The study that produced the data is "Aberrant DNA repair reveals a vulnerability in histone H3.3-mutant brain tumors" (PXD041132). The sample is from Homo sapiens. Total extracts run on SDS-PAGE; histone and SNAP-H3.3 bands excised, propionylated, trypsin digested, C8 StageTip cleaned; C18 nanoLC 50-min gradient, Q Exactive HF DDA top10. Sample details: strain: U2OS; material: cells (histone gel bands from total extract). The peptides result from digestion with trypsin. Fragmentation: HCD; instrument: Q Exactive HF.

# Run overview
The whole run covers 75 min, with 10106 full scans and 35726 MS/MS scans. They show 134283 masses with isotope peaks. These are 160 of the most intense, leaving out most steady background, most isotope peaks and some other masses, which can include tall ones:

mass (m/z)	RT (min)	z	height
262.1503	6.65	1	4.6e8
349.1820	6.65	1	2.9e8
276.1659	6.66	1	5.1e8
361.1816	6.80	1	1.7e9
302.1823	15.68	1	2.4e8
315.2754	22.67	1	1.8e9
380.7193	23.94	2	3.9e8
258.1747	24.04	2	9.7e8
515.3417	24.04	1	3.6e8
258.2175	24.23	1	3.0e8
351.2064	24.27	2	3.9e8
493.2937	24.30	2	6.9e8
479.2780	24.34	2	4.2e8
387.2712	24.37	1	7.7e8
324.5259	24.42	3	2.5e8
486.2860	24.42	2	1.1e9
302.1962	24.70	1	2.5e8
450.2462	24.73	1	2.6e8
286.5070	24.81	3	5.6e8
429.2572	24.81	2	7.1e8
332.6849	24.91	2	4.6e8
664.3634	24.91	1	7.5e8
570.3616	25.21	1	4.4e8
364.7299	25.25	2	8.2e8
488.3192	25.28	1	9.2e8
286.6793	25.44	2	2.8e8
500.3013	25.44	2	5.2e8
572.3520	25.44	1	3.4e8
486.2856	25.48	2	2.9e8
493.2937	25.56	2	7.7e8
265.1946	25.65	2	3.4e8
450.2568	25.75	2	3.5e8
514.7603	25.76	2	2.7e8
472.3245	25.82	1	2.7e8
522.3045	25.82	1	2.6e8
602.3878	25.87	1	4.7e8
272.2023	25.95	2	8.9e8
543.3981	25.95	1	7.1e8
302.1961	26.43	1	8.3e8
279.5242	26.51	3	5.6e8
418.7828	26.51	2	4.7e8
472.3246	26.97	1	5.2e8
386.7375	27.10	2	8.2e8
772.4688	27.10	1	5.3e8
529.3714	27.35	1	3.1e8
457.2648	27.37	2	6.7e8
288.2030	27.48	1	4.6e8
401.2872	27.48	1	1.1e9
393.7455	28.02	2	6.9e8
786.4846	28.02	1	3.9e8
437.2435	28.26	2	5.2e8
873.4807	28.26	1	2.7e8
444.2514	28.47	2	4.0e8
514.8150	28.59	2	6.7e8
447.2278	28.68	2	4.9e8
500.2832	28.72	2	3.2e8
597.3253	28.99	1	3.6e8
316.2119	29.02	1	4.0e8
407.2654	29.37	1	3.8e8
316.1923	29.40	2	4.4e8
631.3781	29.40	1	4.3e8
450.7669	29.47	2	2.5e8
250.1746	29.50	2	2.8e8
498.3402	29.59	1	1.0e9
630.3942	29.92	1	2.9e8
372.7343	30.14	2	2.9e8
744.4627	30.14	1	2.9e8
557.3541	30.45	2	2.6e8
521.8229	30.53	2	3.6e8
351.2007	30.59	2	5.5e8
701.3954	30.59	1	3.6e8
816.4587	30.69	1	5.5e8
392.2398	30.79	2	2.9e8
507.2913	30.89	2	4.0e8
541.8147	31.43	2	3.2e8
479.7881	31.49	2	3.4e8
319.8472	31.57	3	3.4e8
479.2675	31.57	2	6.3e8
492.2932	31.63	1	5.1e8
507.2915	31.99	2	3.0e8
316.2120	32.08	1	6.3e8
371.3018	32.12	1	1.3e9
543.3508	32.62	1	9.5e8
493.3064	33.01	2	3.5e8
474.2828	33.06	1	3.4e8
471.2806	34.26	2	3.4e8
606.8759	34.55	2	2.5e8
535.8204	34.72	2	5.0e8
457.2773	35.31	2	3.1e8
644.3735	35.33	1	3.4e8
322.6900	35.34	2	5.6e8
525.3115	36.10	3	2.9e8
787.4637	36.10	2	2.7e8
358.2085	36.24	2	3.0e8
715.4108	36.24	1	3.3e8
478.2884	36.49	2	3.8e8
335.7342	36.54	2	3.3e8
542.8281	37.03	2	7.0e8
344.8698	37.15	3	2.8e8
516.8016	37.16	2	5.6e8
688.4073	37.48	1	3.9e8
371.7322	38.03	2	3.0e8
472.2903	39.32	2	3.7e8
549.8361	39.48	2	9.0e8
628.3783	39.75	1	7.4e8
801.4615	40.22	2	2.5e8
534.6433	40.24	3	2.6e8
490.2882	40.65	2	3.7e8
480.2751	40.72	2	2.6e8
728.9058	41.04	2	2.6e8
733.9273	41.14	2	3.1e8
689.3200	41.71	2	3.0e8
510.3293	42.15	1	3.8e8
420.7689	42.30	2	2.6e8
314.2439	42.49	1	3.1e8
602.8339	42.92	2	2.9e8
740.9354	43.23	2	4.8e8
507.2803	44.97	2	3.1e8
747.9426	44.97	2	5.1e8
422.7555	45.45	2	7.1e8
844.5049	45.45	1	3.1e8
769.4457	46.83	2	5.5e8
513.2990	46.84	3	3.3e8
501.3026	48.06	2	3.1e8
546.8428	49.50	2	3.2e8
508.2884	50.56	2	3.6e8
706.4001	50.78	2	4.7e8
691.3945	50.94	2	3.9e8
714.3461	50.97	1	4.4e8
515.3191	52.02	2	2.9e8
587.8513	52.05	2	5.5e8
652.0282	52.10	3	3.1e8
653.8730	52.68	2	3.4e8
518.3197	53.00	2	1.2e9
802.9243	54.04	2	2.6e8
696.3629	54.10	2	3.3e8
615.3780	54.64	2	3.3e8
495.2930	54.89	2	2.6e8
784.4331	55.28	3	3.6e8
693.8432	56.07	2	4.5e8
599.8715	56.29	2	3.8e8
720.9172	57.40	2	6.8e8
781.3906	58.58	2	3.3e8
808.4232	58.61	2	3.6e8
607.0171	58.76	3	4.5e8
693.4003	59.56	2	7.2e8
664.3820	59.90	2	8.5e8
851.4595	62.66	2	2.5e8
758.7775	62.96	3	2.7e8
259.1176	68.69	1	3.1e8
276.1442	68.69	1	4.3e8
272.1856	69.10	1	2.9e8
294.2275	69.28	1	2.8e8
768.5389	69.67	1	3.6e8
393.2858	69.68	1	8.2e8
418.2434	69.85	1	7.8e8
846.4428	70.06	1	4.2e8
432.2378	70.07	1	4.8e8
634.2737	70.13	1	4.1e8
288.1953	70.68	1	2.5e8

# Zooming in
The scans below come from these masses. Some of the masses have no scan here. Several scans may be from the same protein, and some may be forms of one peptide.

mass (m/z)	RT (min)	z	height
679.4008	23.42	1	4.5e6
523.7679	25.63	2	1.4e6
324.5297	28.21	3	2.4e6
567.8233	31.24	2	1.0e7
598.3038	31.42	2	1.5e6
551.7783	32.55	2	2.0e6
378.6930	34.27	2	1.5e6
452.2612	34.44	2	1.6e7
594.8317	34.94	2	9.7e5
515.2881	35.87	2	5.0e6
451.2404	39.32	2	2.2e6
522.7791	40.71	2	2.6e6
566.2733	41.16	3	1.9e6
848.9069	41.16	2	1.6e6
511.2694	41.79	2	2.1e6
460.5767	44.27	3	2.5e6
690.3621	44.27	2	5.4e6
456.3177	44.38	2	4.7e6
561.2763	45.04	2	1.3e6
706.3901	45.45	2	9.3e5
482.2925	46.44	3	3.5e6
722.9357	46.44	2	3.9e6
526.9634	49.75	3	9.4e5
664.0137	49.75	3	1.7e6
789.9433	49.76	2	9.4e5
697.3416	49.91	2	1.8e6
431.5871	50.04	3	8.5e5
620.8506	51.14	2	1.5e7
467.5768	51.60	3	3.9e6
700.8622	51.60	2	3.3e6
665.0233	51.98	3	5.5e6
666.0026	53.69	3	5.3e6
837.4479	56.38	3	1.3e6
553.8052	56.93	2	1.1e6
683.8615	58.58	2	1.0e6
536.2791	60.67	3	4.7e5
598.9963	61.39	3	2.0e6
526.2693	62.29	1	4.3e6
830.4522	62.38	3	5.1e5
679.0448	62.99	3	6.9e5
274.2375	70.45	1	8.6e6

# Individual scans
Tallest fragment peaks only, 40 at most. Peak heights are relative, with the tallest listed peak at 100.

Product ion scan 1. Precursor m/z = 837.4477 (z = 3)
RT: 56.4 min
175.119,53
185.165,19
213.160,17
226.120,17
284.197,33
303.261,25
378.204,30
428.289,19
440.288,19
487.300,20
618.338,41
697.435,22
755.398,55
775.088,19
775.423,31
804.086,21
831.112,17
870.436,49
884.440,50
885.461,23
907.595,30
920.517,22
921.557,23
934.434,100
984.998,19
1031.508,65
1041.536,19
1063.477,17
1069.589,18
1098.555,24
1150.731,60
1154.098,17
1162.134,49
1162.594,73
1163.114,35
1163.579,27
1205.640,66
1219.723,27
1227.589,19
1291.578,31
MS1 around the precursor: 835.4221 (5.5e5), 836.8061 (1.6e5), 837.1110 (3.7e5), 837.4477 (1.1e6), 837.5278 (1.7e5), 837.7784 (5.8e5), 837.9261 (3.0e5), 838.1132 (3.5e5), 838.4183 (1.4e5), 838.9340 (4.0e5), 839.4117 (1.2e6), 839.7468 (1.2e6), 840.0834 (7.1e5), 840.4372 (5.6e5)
Candidate peptides:
1) VSGALIRPLPSQQMFEHMQK[Propionyl]R with an M+1 precursor 0.90
Fragment ions: 175.119 is y1, 226.120 is b3-H2O, 378.204 is y5^2, 487.300 is y3, 618.338 is y4, 697.435 is b7, 755.398 is y5, 804.086 is y20^3, 831.112 is precursor-H2O^3, 884.440 is y6, 984.998 is y15^2, 1031.508 is y7, 1041.536 is y16^2, 1205.640 is y20^2, 1219.723 is b12

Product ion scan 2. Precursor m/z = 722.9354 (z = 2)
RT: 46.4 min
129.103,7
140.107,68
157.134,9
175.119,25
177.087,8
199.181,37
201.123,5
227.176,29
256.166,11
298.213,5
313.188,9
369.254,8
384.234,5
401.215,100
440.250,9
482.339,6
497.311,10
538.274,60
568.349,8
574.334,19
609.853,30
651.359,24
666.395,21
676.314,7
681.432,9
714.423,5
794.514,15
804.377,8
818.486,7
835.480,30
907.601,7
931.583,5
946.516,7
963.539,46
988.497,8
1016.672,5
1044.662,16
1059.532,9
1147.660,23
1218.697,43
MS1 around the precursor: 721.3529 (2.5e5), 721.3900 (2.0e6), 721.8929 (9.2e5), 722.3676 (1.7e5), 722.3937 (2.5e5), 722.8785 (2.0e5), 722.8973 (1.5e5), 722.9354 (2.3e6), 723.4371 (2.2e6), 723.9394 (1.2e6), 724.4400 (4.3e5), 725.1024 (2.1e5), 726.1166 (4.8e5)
Candidate peptides:
1) ILAK[Propionyl]QK[Propionyl]IHPER 0.90
Fragment ions: 175.119 is y1, 199.181 is a2, 227.176 is b2, 256.166 is int. AK[Propionyl], 298.213 is b3, 313.188 is int. K[Propionyl]Q, 401.215 is y3, 482.339 is b4, 497.311 is int. K[Propionyl]QK[Propionyl], 538.274 is y4, 568.349 is int. AK[Propionyl]QK[Propionyl], 574.334 is y8^2, 609.853 is y9^2, 651.359 is y5, 666.395 is y10^2, 714.423 is precursor-NH3^2, 794.514 is b6, 835.480 is y6, 907.601 is b7, 946.516 is y7-NH3, 963.539 is y7, 1044.662 is b8, 1147.660 is y8, 1218.697 is y9

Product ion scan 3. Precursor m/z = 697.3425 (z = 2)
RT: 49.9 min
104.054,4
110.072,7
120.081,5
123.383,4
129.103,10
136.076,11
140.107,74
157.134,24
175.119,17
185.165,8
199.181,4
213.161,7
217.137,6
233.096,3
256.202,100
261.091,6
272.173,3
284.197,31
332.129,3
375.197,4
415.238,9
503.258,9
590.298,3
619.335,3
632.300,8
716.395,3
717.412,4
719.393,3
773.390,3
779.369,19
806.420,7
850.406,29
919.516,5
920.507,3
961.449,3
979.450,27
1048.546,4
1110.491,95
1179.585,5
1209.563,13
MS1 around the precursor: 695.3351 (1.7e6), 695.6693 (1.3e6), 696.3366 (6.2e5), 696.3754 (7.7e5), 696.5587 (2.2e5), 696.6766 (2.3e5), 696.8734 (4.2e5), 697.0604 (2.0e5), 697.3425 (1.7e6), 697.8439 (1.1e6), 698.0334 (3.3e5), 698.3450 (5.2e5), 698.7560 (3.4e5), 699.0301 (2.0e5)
Candidate peptides:
1) K[Propionyl]VMEAFEQAER 0.90
Fragment ions: 104.054 is M immonium, 120.081 is F immonium, 157.134 is a1, 175.119 is y1, 233.096 is int. ME-CO, 256.202 is a2, 261.091 is int. ME, 284.197 is b2, 332.129 is int. MEA, 375.197 is y3, 415.238 is b3, 503.258 is y4, 632.300 is y5, 779.369 is y6, 850.406 is y7, 979.450 is y8, 1110.491 is y9, 1209.563 is y10

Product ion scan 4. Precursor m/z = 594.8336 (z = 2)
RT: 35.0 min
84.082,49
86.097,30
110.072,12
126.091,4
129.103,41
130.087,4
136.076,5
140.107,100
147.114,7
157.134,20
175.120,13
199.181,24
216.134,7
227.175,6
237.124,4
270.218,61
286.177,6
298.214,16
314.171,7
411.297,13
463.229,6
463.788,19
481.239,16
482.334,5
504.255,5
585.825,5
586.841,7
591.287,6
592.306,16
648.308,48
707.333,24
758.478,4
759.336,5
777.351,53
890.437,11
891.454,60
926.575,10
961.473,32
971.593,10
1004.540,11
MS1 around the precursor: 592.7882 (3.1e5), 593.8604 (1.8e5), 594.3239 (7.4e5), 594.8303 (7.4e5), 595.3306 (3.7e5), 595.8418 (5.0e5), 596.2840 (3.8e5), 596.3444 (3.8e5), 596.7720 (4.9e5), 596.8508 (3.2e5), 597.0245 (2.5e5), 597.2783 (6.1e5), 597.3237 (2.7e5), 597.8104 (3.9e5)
Candidate peptides:
1) K[Propionyl]IK[Propionyl]DSTAASR 0.85
Fragment ions: 86.097 is L/I immonium, 157.134 is a1, 175.120 is y1, 270.218 is a2, 298.214 is b2, 482.334 is b3, 585.825 is precursor-H2O^2, 592.306 is y6, 707.333 is y7, 891.454 is y8, 1004.540 is y9

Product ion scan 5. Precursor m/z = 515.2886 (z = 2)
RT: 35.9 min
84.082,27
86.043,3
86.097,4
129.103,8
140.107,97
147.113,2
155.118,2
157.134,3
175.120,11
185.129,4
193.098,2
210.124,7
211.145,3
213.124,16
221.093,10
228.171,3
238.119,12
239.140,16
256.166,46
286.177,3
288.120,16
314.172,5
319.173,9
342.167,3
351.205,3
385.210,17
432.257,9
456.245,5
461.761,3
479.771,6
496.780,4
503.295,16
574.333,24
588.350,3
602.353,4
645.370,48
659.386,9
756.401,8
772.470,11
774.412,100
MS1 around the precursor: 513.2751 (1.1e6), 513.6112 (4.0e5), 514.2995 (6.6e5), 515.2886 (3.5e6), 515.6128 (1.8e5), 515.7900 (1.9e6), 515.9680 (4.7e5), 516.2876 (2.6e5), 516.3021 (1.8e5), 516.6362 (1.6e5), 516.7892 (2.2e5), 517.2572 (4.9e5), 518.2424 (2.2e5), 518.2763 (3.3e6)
Candidate peptides:
1) AK[Propionyl]EAAALGSR 0.90
Fragment ions: 86.097 is L/I immonium, 157.134 is int. AL-CO, 175.120 is y1, 185.129 is int. AL, 228.171 is a2, 239.140 is b2-NH3, 256.166 is b2, 286.177 is int. K[Propionyl]E-CO, 314.172 is int. K[Propionyl]E, 319.173 is y3, 385.210 is b3, 432.257 is y4, 456.245 is b4, 479.771 is y9^2, 503.295 is y5, 574.333 is y6, 645.370 is y7, 756.401 is y8-H2O, 774.412 is y8

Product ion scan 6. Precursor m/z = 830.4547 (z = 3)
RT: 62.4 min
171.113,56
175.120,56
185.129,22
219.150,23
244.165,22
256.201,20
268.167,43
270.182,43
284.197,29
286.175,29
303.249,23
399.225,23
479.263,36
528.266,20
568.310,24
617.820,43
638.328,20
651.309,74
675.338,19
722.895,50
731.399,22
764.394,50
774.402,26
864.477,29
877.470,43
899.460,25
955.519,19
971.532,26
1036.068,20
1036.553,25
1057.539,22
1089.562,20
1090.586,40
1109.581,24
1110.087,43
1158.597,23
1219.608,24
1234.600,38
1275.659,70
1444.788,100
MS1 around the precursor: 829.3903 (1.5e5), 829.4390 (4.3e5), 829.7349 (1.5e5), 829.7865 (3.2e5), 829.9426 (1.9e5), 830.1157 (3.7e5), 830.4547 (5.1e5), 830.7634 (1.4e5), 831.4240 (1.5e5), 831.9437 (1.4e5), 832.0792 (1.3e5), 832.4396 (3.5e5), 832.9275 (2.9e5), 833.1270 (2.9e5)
Candidate peptides:
1) GIVFEDVK[Propionyl]VPKENVLIGDGAGFK with an M+2 precursor 0.90
Fragment ions: 171.113 is b2, 256.201 is int. VK[Propionyl]-CO, 270.182 is b3, 284.197 is int. VK[Propionyl], 399.225 is int. DVK[Propionyl], 479.263 is y5, 528.266 is int. EDVK[Propionyl], 568.310 is int. PKENV, 651.309 is y7, 722.895 is y14^2, 764.394 is y8, 864.477 is y16^2, 877.470 is y9, 971.532 is y18^2, 1036.068 is y19^2, 1090.586 is y11, 1109.581 is y20^2, 1110.087 is y20^2 isotope, 1219.608 is y12, 1444.788 is y14

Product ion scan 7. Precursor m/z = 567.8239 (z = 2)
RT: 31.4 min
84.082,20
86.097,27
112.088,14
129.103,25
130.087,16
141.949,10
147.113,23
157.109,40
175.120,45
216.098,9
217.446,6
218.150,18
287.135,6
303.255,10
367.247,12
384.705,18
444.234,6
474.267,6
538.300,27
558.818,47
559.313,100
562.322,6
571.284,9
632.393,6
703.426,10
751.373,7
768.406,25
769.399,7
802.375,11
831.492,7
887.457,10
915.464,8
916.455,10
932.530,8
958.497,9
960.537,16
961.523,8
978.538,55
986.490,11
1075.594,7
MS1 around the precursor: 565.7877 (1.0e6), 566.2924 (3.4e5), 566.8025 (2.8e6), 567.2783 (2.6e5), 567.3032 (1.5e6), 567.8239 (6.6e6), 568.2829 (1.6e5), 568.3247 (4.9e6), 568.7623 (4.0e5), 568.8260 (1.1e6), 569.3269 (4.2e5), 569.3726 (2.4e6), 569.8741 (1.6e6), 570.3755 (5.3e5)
Candidate peptides:
1) RPLPPAAQER 0.99
Fragment ions: 86.097 is L/I immonium, 112.088 is R-NH3 immonium, 157.109 is y1-H2O, 175.120 is y1, 287.135 is y2-NH3, 367.247 is b3, 384.705 is y7^2, 558.818 is precursor-H2O^2, 559.313 is precursor-NH3^2, 632.393 is b6, 703.426 is b7, 751.373 is y7-NH3, 768.406 is y7, 831.492 is b8, 932.530 is a9, 960.537 is b9, 961.523 is y9-NH3, 978.538 is y9

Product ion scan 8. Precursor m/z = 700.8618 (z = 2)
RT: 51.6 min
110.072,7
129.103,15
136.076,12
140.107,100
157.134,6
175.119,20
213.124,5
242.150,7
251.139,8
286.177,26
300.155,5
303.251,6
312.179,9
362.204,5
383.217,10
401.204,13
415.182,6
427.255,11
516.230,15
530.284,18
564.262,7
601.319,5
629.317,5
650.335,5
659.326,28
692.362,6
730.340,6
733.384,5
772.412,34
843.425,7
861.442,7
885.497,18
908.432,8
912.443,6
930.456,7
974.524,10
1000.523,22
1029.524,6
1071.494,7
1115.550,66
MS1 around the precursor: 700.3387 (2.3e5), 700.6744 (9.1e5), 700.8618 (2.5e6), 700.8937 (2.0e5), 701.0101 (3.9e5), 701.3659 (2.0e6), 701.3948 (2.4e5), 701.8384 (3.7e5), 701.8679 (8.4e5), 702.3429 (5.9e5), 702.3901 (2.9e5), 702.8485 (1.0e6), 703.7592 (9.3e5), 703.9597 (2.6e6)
Candidate peptides:
1) TK[Propionyl]DDIIEFAHR 0.90
Fragment ions: 110.072 is H immonium, 175.119 is y1, 286.177 is b2, 300.155 is int. K[Propionyl]D, 312.179 is y2, 383.217 is y3, 401.204 is b3, 415.182 is int. K[Propionyl]DD, 516.230 is b4, 530.284 is y4, 601.319 is a5, 629.317 is b5, 650.335 is y10^2, 659.326 is y5, 772.412 is y6, 885.497 is y7, 1000.523 is y8, 1115.550 is y9

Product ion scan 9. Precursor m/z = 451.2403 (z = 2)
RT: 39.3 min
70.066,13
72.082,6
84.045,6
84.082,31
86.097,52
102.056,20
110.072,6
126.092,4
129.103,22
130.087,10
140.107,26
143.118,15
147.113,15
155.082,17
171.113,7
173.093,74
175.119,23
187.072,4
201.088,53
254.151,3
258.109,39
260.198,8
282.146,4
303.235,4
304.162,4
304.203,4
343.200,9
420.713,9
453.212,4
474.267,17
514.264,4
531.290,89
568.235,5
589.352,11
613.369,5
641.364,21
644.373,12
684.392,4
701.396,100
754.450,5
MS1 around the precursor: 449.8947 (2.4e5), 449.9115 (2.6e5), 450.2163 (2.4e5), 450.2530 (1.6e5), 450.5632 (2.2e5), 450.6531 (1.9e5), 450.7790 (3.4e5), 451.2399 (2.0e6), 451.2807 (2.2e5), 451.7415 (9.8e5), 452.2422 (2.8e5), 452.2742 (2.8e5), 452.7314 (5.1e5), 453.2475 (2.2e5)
Candidate peptides:
1) AEGLGGLER 0.99
Fragment ions: 84.045 is E-H2O immonium, 86.097 is L/I immonium, 102.056 is E immonium, 143.118 is int. GL-CO, 171.113 is int. GL, 173.093 is a2, 175.119 is y1, 187.072 is int. EG, 201.088 is b2, 258.109 is b3, 304.162 is y2, 474.267 is y4, 514.264 is y5-NH3, 531.290 is y5, 644.373 is y6, 701.396 is y7

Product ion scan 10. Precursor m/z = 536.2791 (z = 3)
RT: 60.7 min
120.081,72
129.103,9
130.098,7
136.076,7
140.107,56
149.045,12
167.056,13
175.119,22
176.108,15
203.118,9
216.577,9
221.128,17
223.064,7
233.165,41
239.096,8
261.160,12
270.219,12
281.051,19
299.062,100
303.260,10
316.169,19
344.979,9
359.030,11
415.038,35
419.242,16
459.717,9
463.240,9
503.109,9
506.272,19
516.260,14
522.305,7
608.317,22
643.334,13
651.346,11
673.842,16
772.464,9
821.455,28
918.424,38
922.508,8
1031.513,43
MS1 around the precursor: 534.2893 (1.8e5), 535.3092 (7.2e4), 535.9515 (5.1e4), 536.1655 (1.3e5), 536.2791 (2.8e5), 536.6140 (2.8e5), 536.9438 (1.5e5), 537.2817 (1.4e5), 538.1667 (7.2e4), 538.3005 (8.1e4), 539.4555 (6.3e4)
Candidate peptides:
1) LFMK[Propionyl]LGSMHSPFR 0.90
Fragment ions: 120.081 is F immonium, 175.119 is y1, 233.165 is a2, 261.160 is b2, 316.169 is int. MK[Propionyl], 419.242 is y3, 459.717 is y8^2, 463.240 is int. FMK[Propionyl], 506.272 is y4, 516.260 is y9^2, 608.317 is y10^2, 643.334 is y5, 673.842 is y11^2, 918.424 is y8, 1031.513 is y9

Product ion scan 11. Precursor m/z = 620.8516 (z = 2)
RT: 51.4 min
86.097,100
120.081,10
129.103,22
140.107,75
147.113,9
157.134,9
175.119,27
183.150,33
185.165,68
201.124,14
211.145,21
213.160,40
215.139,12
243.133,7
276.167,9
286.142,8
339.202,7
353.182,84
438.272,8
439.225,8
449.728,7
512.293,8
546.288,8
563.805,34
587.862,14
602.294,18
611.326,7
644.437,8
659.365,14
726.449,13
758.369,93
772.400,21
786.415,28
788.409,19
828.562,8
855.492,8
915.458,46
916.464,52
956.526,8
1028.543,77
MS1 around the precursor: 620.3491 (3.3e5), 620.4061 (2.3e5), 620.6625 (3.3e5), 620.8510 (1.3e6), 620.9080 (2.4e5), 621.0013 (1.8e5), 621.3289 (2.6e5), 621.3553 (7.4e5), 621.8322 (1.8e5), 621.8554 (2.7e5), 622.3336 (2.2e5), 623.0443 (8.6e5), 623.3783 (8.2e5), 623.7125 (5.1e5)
Candidate peptides:
1) VIIEK[Propionyl]YYTR 0.90
Fragment ions: 86.097 is L/I immonium, 175.119 is y1, 185.165 is a2, 213.160 is b2, 276.167 is y2, 602.294 is y4, 786.415 is y5, 915.458 is y6, 916.464 is y6 isotope, 1028.543 is y7

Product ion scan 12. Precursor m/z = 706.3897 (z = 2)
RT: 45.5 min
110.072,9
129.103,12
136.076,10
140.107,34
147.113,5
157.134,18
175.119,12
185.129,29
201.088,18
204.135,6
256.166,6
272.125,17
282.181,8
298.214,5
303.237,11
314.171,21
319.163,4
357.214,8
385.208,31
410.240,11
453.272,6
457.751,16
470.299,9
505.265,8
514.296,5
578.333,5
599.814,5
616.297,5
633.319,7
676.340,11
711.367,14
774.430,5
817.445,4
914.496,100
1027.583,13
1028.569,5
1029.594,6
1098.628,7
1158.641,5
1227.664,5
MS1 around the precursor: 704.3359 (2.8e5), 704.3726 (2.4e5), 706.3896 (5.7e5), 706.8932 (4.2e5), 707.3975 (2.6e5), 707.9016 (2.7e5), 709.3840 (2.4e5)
Candidate peptides:
1) LAEALPK[Propionyl]QSVDGK 0.90
Fragment ions: 129.103 is y1-H2O, 147.113 is y1, 157.134 is a2, 185.129 is b2, 201.088 is int. AE, 204.135 is y2, 272.125 is int. AEA, 282.181 is int. PK[Propionyl], 314.171 is b3, 319.163 is y3, 357.214 is a4, 385.208 is b4, 410.240 is int. PK[Propionyl]Q, 457.751 is y8^2, 505.265 is y5, 514.296 is y9^2, 616.297 is y6-NH3, 633.319 is y6, 711.367 is int. PK[Propionyl]QSVD, 817.445 is y7, 914.496 is y8, 1027.583 is y9, 1098.628 is y10, 1227.664 is y11

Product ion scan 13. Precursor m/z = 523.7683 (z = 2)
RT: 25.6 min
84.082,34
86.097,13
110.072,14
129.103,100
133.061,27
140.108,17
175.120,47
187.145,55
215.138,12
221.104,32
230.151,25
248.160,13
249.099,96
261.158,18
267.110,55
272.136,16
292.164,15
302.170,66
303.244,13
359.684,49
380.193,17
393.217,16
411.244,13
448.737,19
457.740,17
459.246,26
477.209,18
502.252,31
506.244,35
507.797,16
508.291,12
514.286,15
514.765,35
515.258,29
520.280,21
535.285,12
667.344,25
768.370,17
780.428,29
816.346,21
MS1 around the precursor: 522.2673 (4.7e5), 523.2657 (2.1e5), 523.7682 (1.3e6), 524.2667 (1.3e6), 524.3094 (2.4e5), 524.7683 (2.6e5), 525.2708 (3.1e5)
Candidate peptides:
1) EHIDKYKN 0.99
Fragment ions: 84.082 is K-NH3 immonium, 86.097 is L/I immonium, 110.072 is H immonium, 133.061 is y1, 249.099 is b2-H2O, 261.158 is y2, 267.110 is b2, 292.164 is int. KY, 380.193 is b3, 448.737 is b7-H2O^2, 457.740 is b7^2, 459.246 is y7^2, 477.209 is b4-H2O, 514.765 is precursor-H2O^2, 515.258 is precursor-NH3^2, 520.280 is int. IDKY, 535.285 is y4-NH3, 667.344 is y5, 768.370 is b6-H2O, 780.428 is y6

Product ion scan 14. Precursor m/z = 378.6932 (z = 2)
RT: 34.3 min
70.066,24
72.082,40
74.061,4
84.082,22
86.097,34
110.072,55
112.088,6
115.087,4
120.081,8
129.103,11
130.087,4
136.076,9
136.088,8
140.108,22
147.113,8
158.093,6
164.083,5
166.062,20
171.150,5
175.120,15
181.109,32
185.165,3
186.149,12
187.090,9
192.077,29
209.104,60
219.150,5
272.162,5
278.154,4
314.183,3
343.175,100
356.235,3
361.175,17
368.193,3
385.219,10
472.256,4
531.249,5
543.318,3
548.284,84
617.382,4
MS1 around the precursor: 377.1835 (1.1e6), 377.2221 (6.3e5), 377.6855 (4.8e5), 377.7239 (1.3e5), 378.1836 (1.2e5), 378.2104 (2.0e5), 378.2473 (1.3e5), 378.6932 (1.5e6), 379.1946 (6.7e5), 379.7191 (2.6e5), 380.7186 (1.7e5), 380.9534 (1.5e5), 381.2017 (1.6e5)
Candidate peptides: unknown

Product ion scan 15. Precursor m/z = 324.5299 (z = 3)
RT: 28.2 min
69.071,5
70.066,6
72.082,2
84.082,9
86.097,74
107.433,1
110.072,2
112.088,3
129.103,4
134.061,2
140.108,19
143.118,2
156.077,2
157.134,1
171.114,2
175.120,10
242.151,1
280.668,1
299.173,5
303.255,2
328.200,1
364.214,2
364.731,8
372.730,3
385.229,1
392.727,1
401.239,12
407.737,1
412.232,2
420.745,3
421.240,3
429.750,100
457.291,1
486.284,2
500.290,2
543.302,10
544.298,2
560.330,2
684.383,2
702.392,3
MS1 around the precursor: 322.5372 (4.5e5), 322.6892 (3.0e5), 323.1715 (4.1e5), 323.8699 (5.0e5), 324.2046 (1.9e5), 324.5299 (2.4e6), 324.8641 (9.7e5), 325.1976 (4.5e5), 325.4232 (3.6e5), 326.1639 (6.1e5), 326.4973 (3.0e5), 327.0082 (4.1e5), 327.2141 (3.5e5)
Candidate peptides:
1) IGGK[Propionyl]GTARR 0.90
Fragment ions: 86.097 is L/I immonium, 112.088 is R-NH3 immonium, 143.118 is a2, 171.114 is b2, 175.120 is y1, 242.151 is int. GK[Propionyl], 280.668 is y5^2, 299.173 is int. GGK[Propionyl], 364.214 is y6-NH3^2, 372.730 is y6^2, 385.229 is y3-NH3, 392.727 is y7-NH3^2, 401.239 is y7^2, 420.745 is y8-H2O^2, 421.240 is y8-NH3^2, 429.750 is y8^2, 486.284 is y4-NH3, 543.302 is y5-NH3, 560.330 is y5

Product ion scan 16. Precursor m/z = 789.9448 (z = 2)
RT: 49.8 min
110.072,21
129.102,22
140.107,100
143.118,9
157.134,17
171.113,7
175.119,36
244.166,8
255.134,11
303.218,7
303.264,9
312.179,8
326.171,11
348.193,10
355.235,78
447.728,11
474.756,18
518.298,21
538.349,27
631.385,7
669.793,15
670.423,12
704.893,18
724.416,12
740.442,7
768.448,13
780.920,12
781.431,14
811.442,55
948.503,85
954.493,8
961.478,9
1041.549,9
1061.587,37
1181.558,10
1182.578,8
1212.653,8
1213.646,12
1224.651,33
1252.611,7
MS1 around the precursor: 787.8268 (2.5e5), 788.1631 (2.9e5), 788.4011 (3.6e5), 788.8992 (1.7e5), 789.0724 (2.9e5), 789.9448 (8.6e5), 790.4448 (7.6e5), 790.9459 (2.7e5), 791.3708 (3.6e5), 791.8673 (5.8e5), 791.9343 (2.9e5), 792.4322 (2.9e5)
Candidate peptides:
1) GLK[Propionyl]YIHSADIIHR 0.90
Fragment ions: 110.072 is H immonium, 143.118 is a2, 171.113 is b2, 175.119 is y1, 312.179 is y2, 348.193 is int. K[Propionyl]Y, 355.235 is b3, 474.756 is y8^2, 518.298 is b4, 538.349 is y4, 631.385 is b5, 704.893 is y11^2, 724.416 is y6, 768.448 is b6, 781.431 is precursor-NH3^2, 811.442 is y7, 948.503 is y8, 1041.549 is b9, 1061.587 is y9, 1224.651 is y10

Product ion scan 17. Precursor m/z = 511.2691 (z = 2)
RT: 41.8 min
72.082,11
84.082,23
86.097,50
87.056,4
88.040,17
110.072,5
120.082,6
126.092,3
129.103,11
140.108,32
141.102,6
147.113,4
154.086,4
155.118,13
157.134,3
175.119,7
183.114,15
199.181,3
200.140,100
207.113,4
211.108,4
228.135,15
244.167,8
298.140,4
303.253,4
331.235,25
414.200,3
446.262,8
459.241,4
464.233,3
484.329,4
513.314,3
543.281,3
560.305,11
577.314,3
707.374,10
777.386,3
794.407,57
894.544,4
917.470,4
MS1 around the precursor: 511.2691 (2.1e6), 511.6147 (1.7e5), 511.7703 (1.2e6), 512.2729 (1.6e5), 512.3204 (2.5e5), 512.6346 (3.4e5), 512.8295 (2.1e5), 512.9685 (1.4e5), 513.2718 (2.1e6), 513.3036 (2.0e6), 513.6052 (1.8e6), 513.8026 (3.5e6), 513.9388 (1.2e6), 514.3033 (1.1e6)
Candidate peptides:
1) NISFNDK[Propionyl]K 0.90
Fragment ions: 84.082 is K-NH3 immonium, 86.097 is L/I immonium, 87.056 is a1, 88.040 is D immonium, 120.082 is F immonium, 129.103 is y1-H2O, 147.113 is y1, 200.140 is a2, 211.108 is b2-NH3, 228.135 is b2, 298.140 is b3-NH3, 331.235 is y2, 414.200 is int. NDK[Propionyl], 446.262 is y3, 543.281 is y4-NH3, 560.305 is y4, 707.374 is y5, 777.386 is y6-NH3, 794.407 is y6

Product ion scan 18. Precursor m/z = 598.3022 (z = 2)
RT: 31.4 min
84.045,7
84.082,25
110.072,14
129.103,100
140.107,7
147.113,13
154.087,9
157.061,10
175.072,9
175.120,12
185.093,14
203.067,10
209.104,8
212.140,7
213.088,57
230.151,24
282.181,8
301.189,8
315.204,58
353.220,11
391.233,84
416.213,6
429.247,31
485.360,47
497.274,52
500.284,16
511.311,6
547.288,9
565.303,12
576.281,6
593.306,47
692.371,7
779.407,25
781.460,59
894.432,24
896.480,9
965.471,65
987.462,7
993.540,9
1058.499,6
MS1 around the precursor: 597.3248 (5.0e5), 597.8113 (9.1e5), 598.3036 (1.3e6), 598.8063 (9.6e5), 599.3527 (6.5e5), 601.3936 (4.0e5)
Candidate peptides:
1) SDPDPK[Propionyl]APANK 0.90
Fragment ions: 84.082 is K-NH3 immonium, 129.103 is y1-H2O, 147.113 is y1, 175.072 is a2, 203.067 is b2, 353.220 is int. PK[Propionyl]A, 391.233 is y7^2, 429.247 is y4, 497.274 is y9^2, 500.284 is y5, 565.303 is int. PDPK[Propionyl]A, 781.460 is y7, 896.480 is y8, 993.540 is y9

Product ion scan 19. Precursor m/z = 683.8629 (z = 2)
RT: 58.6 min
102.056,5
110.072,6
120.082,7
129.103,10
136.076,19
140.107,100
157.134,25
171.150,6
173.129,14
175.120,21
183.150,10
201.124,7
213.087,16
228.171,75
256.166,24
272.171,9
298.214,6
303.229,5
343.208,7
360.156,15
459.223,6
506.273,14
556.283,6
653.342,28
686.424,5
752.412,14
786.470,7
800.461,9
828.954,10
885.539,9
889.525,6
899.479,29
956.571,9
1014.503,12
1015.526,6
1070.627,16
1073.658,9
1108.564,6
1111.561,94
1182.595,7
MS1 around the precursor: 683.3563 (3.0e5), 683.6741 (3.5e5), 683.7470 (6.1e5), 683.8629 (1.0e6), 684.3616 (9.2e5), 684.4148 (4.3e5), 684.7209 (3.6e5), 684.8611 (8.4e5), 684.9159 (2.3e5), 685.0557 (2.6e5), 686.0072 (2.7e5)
Candidate peptides:
1) K[Propionyl]APDFVFYAPR 0.80
2) [Propionyl]-KAPDFVFYAPR 0.10
Fragment ions for the leading candidate: 120.082 is F immonium, 136.076 is Y immonium, 157.134 is a1, 175.120 is y1, 213.087 is int. PD, 228.171 is a2, 256.166 is b2, 272.171 is y2, 343.208 is y3, 360.156 is int. PDF, 459.223 is int. PDFV, 506.273 is y4, 556.283 is y9^2, 653.342 is y5, 752.412 is y6, 899.479 is y7, 1014.503 is y8, 1111.561 is y9, 1182.595 is y10

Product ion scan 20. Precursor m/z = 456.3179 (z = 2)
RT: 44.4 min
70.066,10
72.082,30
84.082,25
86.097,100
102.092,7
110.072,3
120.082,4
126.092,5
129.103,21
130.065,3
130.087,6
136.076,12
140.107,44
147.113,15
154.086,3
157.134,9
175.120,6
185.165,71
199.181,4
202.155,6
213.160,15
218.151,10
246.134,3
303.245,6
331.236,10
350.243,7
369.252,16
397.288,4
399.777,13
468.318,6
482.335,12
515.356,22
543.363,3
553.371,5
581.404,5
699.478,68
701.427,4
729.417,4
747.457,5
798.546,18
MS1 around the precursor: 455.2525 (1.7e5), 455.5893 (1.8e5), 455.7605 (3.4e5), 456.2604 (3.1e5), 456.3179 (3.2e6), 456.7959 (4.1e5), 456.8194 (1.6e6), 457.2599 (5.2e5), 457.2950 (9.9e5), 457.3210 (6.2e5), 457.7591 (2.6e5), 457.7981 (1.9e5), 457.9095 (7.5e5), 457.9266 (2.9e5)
Candidate peptides:
1) LVK[Propionyl]K[Propionyl]LAK 0.90
Fragment ions: 72.082 is V immonium, 84.082 is K-NH3 immonium, 86.097 is L/I immonium, 129.103 is y1-H2O, 130.087 is y1-NH3, 147.113 is y1, 185.165 is a2, 213.160 is b2, 218.151 is y2, 331.236 is y3, 350.243 is y5^2, 369.252 is int. K[Propionyl]K[Propionyl], 399.777 is y6^2, 468.318 is int. VK[Propionyl]K[Propionyl], 482.335 is int. K[Propionyl]K[Propionyl]L, 515.356 is y4, 553.371 is int. K[Propionyl]K[Propionyl]LA, 581.404 is b4, 699.478 is y5, 798.546 is y6

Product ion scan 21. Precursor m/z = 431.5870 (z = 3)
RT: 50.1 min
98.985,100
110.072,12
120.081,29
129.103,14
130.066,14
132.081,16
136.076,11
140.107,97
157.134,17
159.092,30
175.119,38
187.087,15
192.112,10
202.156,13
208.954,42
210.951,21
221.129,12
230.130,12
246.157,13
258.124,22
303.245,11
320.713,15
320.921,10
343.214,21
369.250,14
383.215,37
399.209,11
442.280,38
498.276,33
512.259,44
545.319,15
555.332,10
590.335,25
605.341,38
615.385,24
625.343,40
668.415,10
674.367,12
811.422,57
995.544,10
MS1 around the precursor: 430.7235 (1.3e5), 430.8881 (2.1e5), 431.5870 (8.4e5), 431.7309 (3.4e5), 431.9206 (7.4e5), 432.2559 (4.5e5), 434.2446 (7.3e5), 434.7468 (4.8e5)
Candidate peptides:
1) IK[Propionyl]K[Propionyl]WLEHAR 0.90
Fragment ions: 110.072 is H immonium, 159.092 is W immonium, 175.119 is y1, 192.112 is y3^2, 246.157 is y2, 383.215 is y3, 498.276 is y7^2, 512.259 is y4, 555.332 is int. K[Propionyl]K[Propionyl]W, 590.335 is y8^2, 625.343 is y5, 668.415 is b4, 811.422 is y6, 995.544 is y7

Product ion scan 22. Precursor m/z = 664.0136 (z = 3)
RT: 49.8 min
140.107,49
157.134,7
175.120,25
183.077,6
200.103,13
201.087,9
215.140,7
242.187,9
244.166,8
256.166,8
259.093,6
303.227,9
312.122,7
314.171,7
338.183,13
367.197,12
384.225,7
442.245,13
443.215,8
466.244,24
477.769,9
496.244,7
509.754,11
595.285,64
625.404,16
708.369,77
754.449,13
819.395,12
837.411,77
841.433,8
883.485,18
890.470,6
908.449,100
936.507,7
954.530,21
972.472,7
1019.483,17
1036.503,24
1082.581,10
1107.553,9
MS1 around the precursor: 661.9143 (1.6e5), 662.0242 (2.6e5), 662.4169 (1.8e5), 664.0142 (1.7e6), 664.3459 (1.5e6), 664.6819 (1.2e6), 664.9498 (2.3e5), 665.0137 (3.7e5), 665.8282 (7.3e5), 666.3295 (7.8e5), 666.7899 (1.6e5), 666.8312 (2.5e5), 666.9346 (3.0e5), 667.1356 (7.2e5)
Candidate peptides:
1) LKQAK[Propionyl]EEAQAEIEQYR 0.90
Fragment ions: 175.120 is y1, 183.077 is int. EA-H2O, 200.103 is int. QA, 201.087 is int. EA, 242.187 is b2, 256.166 is int. AK[Propionyl], 259.093 is int. EE, 314.171 is int. K[Propionyl]E, 338.183 is y2, 384.225 is int. QAK[Propionyl], 442.245 is b7^2, 443.215 is int. K[Propionyl]EE, 466.244 is y3, 477.769 is b8^2, 509.754 is y8-H2O^2, 595.285 is y4, 625.404 is b5, 708.369 is y5, 754.449 is b6, 819.395 is y6-H2O, 837.411 is y6, 883.485 is b7, 908.449 is y7, 936.507 is b8-H2O, 954.530 is b8, 1019.483 is y8-NH3, 1036.503 is y8, 1082.581 is b9, 1107.553 is y9

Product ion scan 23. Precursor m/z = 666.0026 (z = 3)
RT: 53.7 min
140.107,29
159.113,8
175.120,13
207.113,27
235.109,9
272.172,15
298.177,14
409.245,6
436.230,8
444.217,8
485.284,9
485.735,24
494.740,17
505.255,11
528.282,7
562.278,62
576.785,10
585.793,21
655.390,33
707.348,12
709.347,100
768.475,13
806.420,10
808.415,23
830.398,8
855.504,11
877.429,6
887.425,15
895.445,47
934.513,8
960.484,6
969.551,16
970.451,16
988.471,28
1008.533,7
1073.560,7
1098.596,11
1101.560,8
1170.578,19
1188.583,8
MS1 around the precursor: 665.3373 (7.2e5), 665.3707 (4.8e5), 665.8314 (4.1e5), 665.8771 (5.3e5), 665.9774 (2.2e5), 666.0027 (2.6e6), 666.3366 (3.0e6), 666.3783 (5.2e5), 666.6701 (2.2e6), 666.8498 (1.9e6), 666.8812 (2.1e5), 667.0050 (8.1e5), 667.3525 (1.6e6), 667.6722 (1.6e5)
Candidate peptides:
1) K[Propionyl]DDRTGTGTLSVFGMQAR 0.85
Fragment ions: 175.120 is y1, 444.217 is b8^2, 485.735 is b9-H2O^2, 494.740 is b9^2, 505.255 is y4, 562.278 is y5, 585.793 is b11-H2O^2, 709.347 is y6, 808.415 is y7, 830.398 is b7, 877.429 is y8-H2O, 887.425 is b8, 895.445 is y8, 988.471 is b9, 1008.533 is y9, 1073.560 is a10, 1101.560 is b10, 1170.578 is b11-H2O, 1188.583 is b11

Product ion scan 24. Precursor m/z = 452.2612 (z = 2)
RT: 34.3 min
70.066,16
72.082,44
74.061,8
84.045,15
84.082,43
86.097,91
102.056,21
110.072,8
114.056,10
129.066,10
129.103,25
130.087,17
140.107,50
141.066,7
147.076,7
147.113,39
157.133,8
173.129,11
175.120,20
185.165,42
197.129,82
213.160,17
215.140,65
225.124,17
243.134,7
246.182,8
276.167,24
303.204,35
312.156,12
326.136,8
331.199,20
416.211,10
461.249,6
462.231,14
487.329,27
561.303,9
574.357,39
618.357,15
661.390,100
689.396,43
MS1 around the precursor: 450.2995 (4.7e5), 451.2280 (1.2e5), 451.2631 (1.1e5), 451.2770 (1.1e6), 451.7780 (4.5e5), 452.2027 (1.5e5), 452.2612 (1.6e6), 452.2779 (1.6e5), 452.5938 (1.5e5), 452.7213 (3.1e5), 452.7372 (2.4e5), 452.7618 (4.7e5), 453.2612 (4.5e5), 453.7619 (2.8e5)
Candidate peptides:
1) ELSSK[Propionyl]GVK 0.90
Fragment ions: 72.082 is V immonium, 84.045 is E-H2O immonium, 84.082 is K-NH3 immonium, 86.097 is L/I immonium, 102.056 is a1, 129.103 is y1-H2O, 130.087 is y1-NH3, 147.113 is y1, 215.140 is a2, 225.124 is b2-H2O, 243.134 is b2, 246.182 is y2, 303.204 is y3, 312.156 is b3-H2O, 331.199 is y6^2, 487.329 is y4, 574.357 is y5, 661.390 is y6

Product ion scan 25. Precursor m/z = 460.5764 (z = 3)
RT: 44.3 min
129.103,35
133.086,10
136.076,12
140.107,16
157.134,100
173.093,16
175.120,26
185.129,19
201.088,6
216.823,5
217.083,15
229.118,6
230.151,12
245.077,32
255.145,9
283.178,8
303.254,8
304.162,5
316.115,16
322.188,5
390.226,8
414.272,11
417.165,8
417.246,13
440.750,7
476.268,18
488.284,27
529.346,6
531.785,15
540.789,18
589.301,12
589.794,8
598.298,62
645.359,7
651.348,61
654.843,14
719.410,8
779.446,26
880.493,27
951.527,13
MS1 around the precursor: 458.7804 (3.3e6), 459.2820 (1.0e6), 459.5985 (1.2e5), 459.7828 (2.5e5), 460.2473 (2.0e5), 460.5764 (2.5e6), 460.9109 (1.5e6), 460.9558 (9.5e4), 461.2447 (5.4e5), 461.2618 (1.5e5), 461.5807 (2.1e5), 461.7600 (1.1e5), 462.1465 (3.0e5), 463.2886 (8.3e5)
Candidate peptides:
1) ALDEATKYALER 0.99
Fragment ions: 136.076 is Y immonium, 157.134 is a2, 173.093 is int. AT, 175.120 is y1, 185.129 is b2, 201.088 is int. EA, 217.083 is int. DE-CO, 229.118 is int. LD, 230.151 is int. TK, 245.077 is int. DE, 304.162 is y2, 316.115 is int. DEA, 390.226 is y6^2, 417.165 is int. DEAT, 417.246 is y3, 440.750 is y7^2, 476.268 is y8^2, 488.284 is y4, 531.785 is y9-H2O^2, 540.789 is y9^2, 589.301 is y10-H2O^2, 589.794 is y10-NH3^2, 598.298 is y10^2, 651.348 is y5, 654.843 is y11^2, 779.446 is y6, 880.493 is y7, 951.527 is y8

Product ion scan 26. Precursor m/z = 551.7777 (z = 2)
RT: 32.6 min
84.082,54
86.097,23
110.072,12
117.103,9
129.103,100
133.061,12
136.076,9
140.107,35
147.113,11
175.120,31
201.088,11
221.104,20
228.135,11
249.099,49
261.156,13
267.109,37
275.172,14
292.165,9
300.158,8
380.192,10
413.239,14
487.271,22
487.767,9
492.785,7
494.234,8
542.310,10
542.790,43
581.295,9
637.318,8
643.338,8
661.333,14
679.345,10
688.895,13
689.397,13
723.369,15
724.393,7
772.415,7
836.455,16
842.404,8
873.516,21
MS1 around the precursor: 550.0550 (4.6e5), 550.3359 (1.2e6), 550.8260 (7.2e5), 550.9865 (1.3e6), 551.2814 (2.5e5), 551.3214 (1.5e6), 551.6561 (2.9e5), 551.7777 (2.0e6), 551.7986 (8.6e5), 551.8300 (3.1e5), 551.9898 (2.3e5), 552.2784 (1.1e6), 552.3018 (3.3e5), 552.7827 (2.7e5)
Against scan 13, this peptide measures about 56.02 Da heavier. Recurring here: scan 13's b2, b3, y1 and y2. Shifted by that mass: scan 13's y5 to 723.369, y6 to 836.455.
Candidate peptides:
1) EHIDK[Propionyl]YKN 0.90
Fragment ions: 84.082 is K-NH3 immonium, 86.097 is L/I immonium, 110.072 is H immonium, 133.061 is y1, 136.076 is Y immonium, 249.099 is b2-H2O, 261.156 is y2, 267.109 is b2, 380.192 is b3, 413.239 is int. IDK[Propionyl], 661.333 is b5-H2O, 679.345 is b5, 723.369 is y5, 836.455 is y6, 842.404 is b6

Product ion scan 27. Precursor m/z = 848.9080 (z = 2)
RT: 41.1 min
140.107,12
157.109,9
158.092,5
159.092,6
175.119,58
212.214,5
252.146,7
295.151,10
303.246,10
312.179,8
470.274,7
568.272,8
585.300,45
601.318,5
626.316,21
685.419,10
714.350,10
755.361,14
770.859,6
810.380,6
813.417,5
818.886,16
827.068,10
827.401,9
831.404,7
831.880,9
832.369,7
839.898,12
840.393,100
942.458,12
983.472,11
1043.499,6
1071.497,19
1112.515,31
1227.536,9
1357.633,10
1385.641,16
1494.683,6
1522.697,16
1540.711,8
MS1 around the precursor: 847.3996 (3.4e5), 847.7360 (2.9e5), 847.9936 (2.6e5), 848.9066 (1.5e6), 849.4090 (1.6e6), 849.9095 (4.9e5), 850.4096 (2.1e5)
Candidate peptides:
1) RK[Propionyl]EDEVEEWQHR 0.90
Fragment ions: 157.109 is y1-H2O, 158.092 is y1-NH3, 159.092 is W immonium, 175.119 is y1, 295.151 is y2-NH3, 312.179 is y2, 470.274 is b3, 568.272 is b4-NH3, 585.300 is b4, 626.316 is y4, 714.350 is b5, 755.361 is y5, 770.859 is y11^2, 813.417 is b6, 839.898 is precursor-H2O^2, 840.393 is precursor-NH3^2, 942.458 is b7, 983.472 is y7, 1043.499 is a8, 1071.497 is b8, 1112.515 is y8, 1227.536 is y9, 1385.641 is b10, 1522.697 is b11, 1540.711 is y11

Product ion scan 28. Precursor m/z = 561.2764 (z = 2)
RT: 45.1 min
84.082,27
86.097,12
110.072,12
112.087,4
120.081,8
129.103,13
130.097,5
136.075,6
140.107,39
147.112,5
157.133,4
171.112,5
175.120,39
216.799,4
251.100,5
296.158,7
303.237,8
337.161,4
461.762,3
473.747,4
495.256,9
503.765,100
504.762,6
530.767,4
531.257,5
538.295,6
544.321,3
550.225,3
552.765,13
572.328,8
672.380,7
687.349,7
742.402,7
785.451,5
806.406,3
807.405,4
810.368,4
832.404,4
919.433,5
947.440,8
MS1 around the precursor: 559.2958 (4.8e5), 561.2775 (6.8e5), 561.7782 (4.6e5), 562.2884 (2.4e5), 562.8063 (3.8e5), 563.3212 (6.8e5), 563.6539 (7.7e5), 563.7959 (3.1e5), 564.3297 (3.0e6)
Candidate peptides:
1) DYRDLFHR 0.95
Fragment ions: 86.097 is L/I immonium, 110.072 is H immonium, 112.087 is R-NH3 immonium, 120.081 is F immonium, 136.075 is Y immonium, 175.120 is y1, 251.100 is a2, 495.256 is y7-NH3^2, 503.765 is y7^2, 550.225 is b4, 552.765 is precursor-NH3^2, 572.328 is y4, 687.349 is y5, 810.368 is b6, 947.440 is b7

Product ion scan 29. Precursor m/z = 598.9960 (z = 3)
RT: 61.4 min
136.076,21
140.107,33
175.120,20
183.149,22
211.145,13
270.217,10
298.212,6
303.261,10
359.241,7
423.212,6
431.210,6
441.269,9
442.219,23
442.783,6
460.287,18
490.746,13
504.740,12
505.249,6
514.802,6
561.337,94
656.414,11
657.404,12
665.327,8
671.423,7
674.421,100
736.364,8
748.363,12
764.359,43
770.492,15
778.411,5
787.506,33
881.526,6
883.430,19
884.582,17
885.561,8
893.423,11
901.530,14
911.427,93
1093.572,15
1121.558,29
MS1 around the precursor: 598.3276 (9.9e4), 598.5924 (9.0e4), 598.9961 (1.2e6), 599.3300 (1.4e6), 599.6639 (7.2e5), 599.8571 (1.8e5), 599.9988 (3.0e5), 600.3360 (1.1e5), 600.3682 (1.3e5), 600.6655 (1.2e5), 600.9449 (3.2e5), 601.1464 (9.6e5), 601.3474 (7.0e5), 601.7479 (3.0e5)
Candidate peptides:
1) YSLRDEFPLLTTK[Propionyl]R 0.90
Fragment ions: 136.076 is Y immonium, 175.120 is y1, 183.149 is int. PL-CO, 211.145 is int. PL, 359.241 is y2, 442.783 is y7^2, 460.287 is y3, 504.740 is b8^2, 561.337 is y4, 656.414 is y5-H2O, 674.421 is y5, 736.364 is a6, 764.359 is b6, 787.506 is y6, 883.430 is a7, 893.423 is b7-H2O, 911.427 is b7, 1093.572 is a9, 1121.558 is b9

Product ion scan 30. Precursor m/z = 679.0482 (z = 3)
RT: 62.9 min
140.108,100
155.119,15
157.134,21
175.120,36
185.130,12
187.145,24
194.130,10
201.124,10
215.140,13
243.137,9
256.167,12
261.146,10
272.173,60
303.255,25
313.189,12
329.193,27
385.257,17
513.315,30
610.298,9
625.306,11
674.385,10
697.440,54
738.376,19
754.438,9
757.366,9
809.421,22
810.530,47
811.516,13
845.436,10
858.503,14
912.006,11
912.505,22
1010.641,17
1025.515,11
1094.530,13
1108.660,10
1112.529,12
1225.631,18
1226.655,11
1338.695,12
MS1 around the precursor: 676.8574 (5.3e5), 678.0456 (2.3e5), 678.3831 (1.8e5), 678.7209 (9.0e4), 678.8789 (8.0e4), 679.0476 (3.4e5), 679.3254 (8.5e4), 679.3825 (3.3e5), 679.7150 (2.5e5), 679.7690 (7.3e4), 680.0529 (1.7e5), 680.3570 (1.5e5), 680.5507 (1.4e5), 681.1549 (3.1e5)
Candidate peptides:
1) KYDAFLASESLIK[Propionyl]QIPR 0.90
Fragment ions: 157.134 is int. LA-CO, 175.120 is y1, 185.130 is int. LA, 201.124 is int. SL, 272.173 is y2, 313.189 is int. K[Propionyl]Q, 385.257 is y3, 513.315 is y4, 625.306 is b5, 697.440 is y5, 738.376 is b6, 809.421 is b7, 810.530 is y6, 1010.641 is y8, 1094.530 is b10-H2O, 1112.529 is b10, 1338.695 is b12

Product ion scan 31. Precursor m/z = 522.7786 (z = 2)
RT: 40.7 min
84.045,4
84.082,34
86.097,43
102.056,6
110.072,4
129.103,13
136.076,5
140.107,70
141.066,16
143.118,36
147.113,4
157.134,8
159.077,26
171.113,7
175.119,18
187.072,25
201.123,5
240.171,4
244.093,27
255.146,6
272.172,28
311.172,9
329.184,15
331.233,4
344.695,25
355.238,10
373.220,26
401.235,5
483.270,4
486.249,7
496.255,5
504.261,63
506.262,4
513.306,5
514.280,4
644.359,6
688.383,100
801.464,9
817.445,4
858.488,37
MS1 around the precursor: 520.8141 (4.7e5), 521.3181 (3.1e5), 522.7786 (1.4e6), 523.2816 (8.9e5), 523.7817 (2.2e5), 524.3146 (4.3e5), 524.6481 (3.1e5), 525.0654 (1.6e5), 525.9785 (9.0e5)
Candidate peptides:
1) GEGIK[Propionyl]MTPR 0.90
Fragment ions: 84.045 is E-H2O immonium, 86.097 is L/I immonium, 102.056 is E immonium, 143.118 is int. GI-CO, 159.077 is a2, 171.113 is int. GI, 175.119 is y1, 187.072 is b2, 244.093 is b3, 255.146 is y2-NH3, 272.172 is y2, 344.695 is y5^2, 355.238 is int. GIK[Propionyl], 373.220 is y3, 401.235 is y6^2, 486.249 is y4-H2O, 504.261 is y4, 688.383 is y5, 801.464 is y6, 858.488 is y7

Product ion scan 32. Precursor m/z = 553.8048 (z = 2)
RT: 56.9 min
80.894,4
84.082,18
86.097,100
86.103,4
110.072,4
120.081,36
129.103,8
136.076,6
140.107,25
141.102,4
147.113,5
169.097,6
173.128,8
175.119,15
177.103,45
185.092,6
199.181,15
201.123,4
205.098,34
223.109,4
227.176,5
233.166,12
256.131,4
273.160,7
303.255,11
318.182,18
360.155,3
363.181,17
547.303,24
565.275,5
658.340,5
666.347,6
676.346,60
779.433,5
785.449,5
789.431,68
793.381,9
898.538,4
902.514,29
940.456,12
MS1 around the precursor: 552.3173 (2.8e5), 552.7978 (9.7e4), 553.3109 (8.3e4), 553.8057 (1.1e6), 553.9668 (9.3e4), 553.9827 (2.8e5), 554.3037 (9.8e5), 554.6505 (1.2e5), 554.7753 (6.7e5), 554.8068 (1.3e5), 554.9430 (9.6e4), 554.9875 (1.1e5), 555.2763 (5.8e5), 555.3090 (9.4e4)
Candidate peptides:
1) GFLLEK[Propionyl]GMR 0.90
Fragment ions: 86.097 is L/I immonium, 120.081 is F immonium, 175.119 is y1, 177.103 is a2, 199.181 is int. LL-CO, 205.098 is b2, 227.176 is int. LL, 318.182 is b3, 363.181 is y3, 547.303 is y4, 658.340 is y5-H2O, 676.346 is y5, 789.431 is y6, 902.514 is y7

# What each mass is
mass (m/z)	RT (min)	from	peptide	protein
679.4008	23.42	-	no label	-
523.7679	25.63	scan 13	EHIDKYKN	ACADM
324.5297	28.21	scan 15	IGGK[Propionyl]GTARR	BTF3 (or a close relative)
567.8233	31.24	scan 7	RPLPPAAQER	TYMS
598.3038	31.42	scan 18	SDPDPK[Propionyl]APANK	ACADM
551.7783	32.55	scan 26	EHIDK[Propionyl]YKN	ACADM
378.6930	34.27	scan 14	no label	-
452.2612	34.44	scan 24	ELSSK[Propionyl]GVK	TYMS
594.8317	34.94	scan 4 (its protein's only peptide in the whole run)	K[Propionyl]IK[Propionyl]DSTAASR	PICALM (rests on one peptide)
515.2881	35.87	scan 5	AK[Propionyl]EAAALGSR	ATP6V1G1
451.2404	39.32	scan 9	AEGLGGLER	SMYD2
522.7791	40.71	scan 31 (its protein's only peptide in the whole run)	GEGIK[Propionyl]MTPR	P4HA1 (rests on one peptide)
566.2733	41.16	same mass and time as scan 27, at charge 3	RK[Propionyl]EDEVEEWQHR	EZR
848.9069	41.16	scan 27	RK[Propionyl]EDEVEEWQHR	EZR
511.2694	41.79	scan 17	NISFNDK[Propionyl]K	EZR (or a close relative)
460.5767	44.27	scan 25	ALDEATKYALER	ACADM
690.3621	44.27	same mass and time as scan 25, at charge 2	ALDEATKYALER	ACADM
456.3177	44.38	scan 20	LVK[Propionyl]K[Propionyl]LAK	RPL10A (or a close relative)
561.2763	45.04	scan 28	DYRDLFHR	TMX3
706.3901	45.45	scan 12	LAEALPK[Propionyl]QSVDGK	BTF3
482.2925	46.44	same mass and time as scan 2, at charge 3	ILAK[Propionyl]QK[Propionyl]IHPER	SMYD2
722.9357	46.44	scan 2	ILAK[Propionyl]QK[Propionyl]IHPER	SMYD2
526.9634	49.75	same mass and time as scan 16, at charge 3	GLK[Propionyl]YIHSADIIHR	MAPK14
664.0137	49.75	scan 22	LKQAK[Propionyl]EEAQAEIEQYR	ATP6V1G1
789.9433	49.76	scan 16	GLK[Propionyl]YIHSADIIHR	MAPK14
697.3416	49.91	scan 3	K[Propionyl]VMEAFEQAER	BCKDHA
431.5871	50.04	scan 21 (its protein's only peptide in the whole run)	IK[Propionyl]K[Propionyl]WLEHAR	ALDH4A1 (rests on one peptide)
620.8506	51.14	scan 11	VIIEK[Propionyl]YYTR	RPS17
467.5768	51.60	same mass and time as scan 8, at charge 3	TK[Propionyl]DDIIEFAHR	TMX3
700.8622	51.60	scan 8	TK[Propionyl]DDIIEFAHR	TMX3
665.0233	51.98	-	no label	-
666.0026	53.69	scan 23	K[Propionyl]DDRTGTGTLSVFGMQAR	TYMS
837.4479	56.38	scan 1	VSGALIRPLPSQQMFEHMQK[Propionyl]R with an M+1 precursor	TMX3
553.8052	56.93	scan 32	GFLLEK[Propionyl]GMR	GCDH
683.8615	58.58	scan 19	K[Propionyl]APDFVFYAPR (site uncertain)	EZR (or a close relative)
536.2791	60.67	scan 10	LFMK[Propionyl]LGSMHSPFR	ALG1
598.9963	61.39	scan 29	YSLRDEFPLLTTK[Propionyl]R	TYMS
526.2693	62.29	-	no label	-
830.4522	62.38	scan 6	GIVFEDVK[Propionyl]VPKENVLIGDGAGFK with an M+2 precursor	ACADM
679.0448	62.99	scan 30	KYDAFLASESLIK[Propionyl]QIPR	RPL10A
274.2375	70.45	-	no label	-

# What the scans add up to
- Scans 1, 8 and 28: 3 peptides of Protein disulfide-isomerase TMX3 (TMX3, Q96JJ7). These scans cover residues 118-149 and 276-283 of its 454 residues.
- Scans 2 and 9: 2 peptides of N-lysine methyltransferase SMYD2 (SMYD2, Q9NRG4). These scans cover residues 3-11 and 112-122 of its 433 residues.
- Scans 5 and 22: 2 peptides of V-type proton ATPase subunit G 1 (ATP6V1G1, O75348). These scans cover residues 33-48 and 57-66 of its 118 residues.
- Scans 6, 13, 18, 25 and 26: 4 peptides of Medium-chain specific acyl-CoA dehydrogenase, mitochondrial (ACADM, P11310). These scans cover residues 207-217, 249-271, 295-306 and 414-421 of its 421 residues.
- Scans 7, 23, 24 and 29: 4 peptides of Thymidylate synthase (TYMS, P04818). These scans cover residues 11-20, 47-78 and 100-107 of its 313 residues.
- Scans 12 and 15: 2 peptides of Transcription factor BTF3 (BTF3, P20290). These scans cover residues 64-72 and 165-177 of its 206 residues. 1 of the peptides could also come from a close relative.
- Scans 17, 19 and 27: 3 peptides of Ezrin (EZR, P15311). These scans cover residues 247-254, 263-273 and 437-448 of its 586 residues. 2 of the peptides could also come from a close relative.
- Scans 20 and 30: 2 peptides of Large ribosomal subunit protein uL1 (RPL10A, P62906). These scans cover residues 99-122 of its 217 residues. 1 of the peptides could also come from a close relative.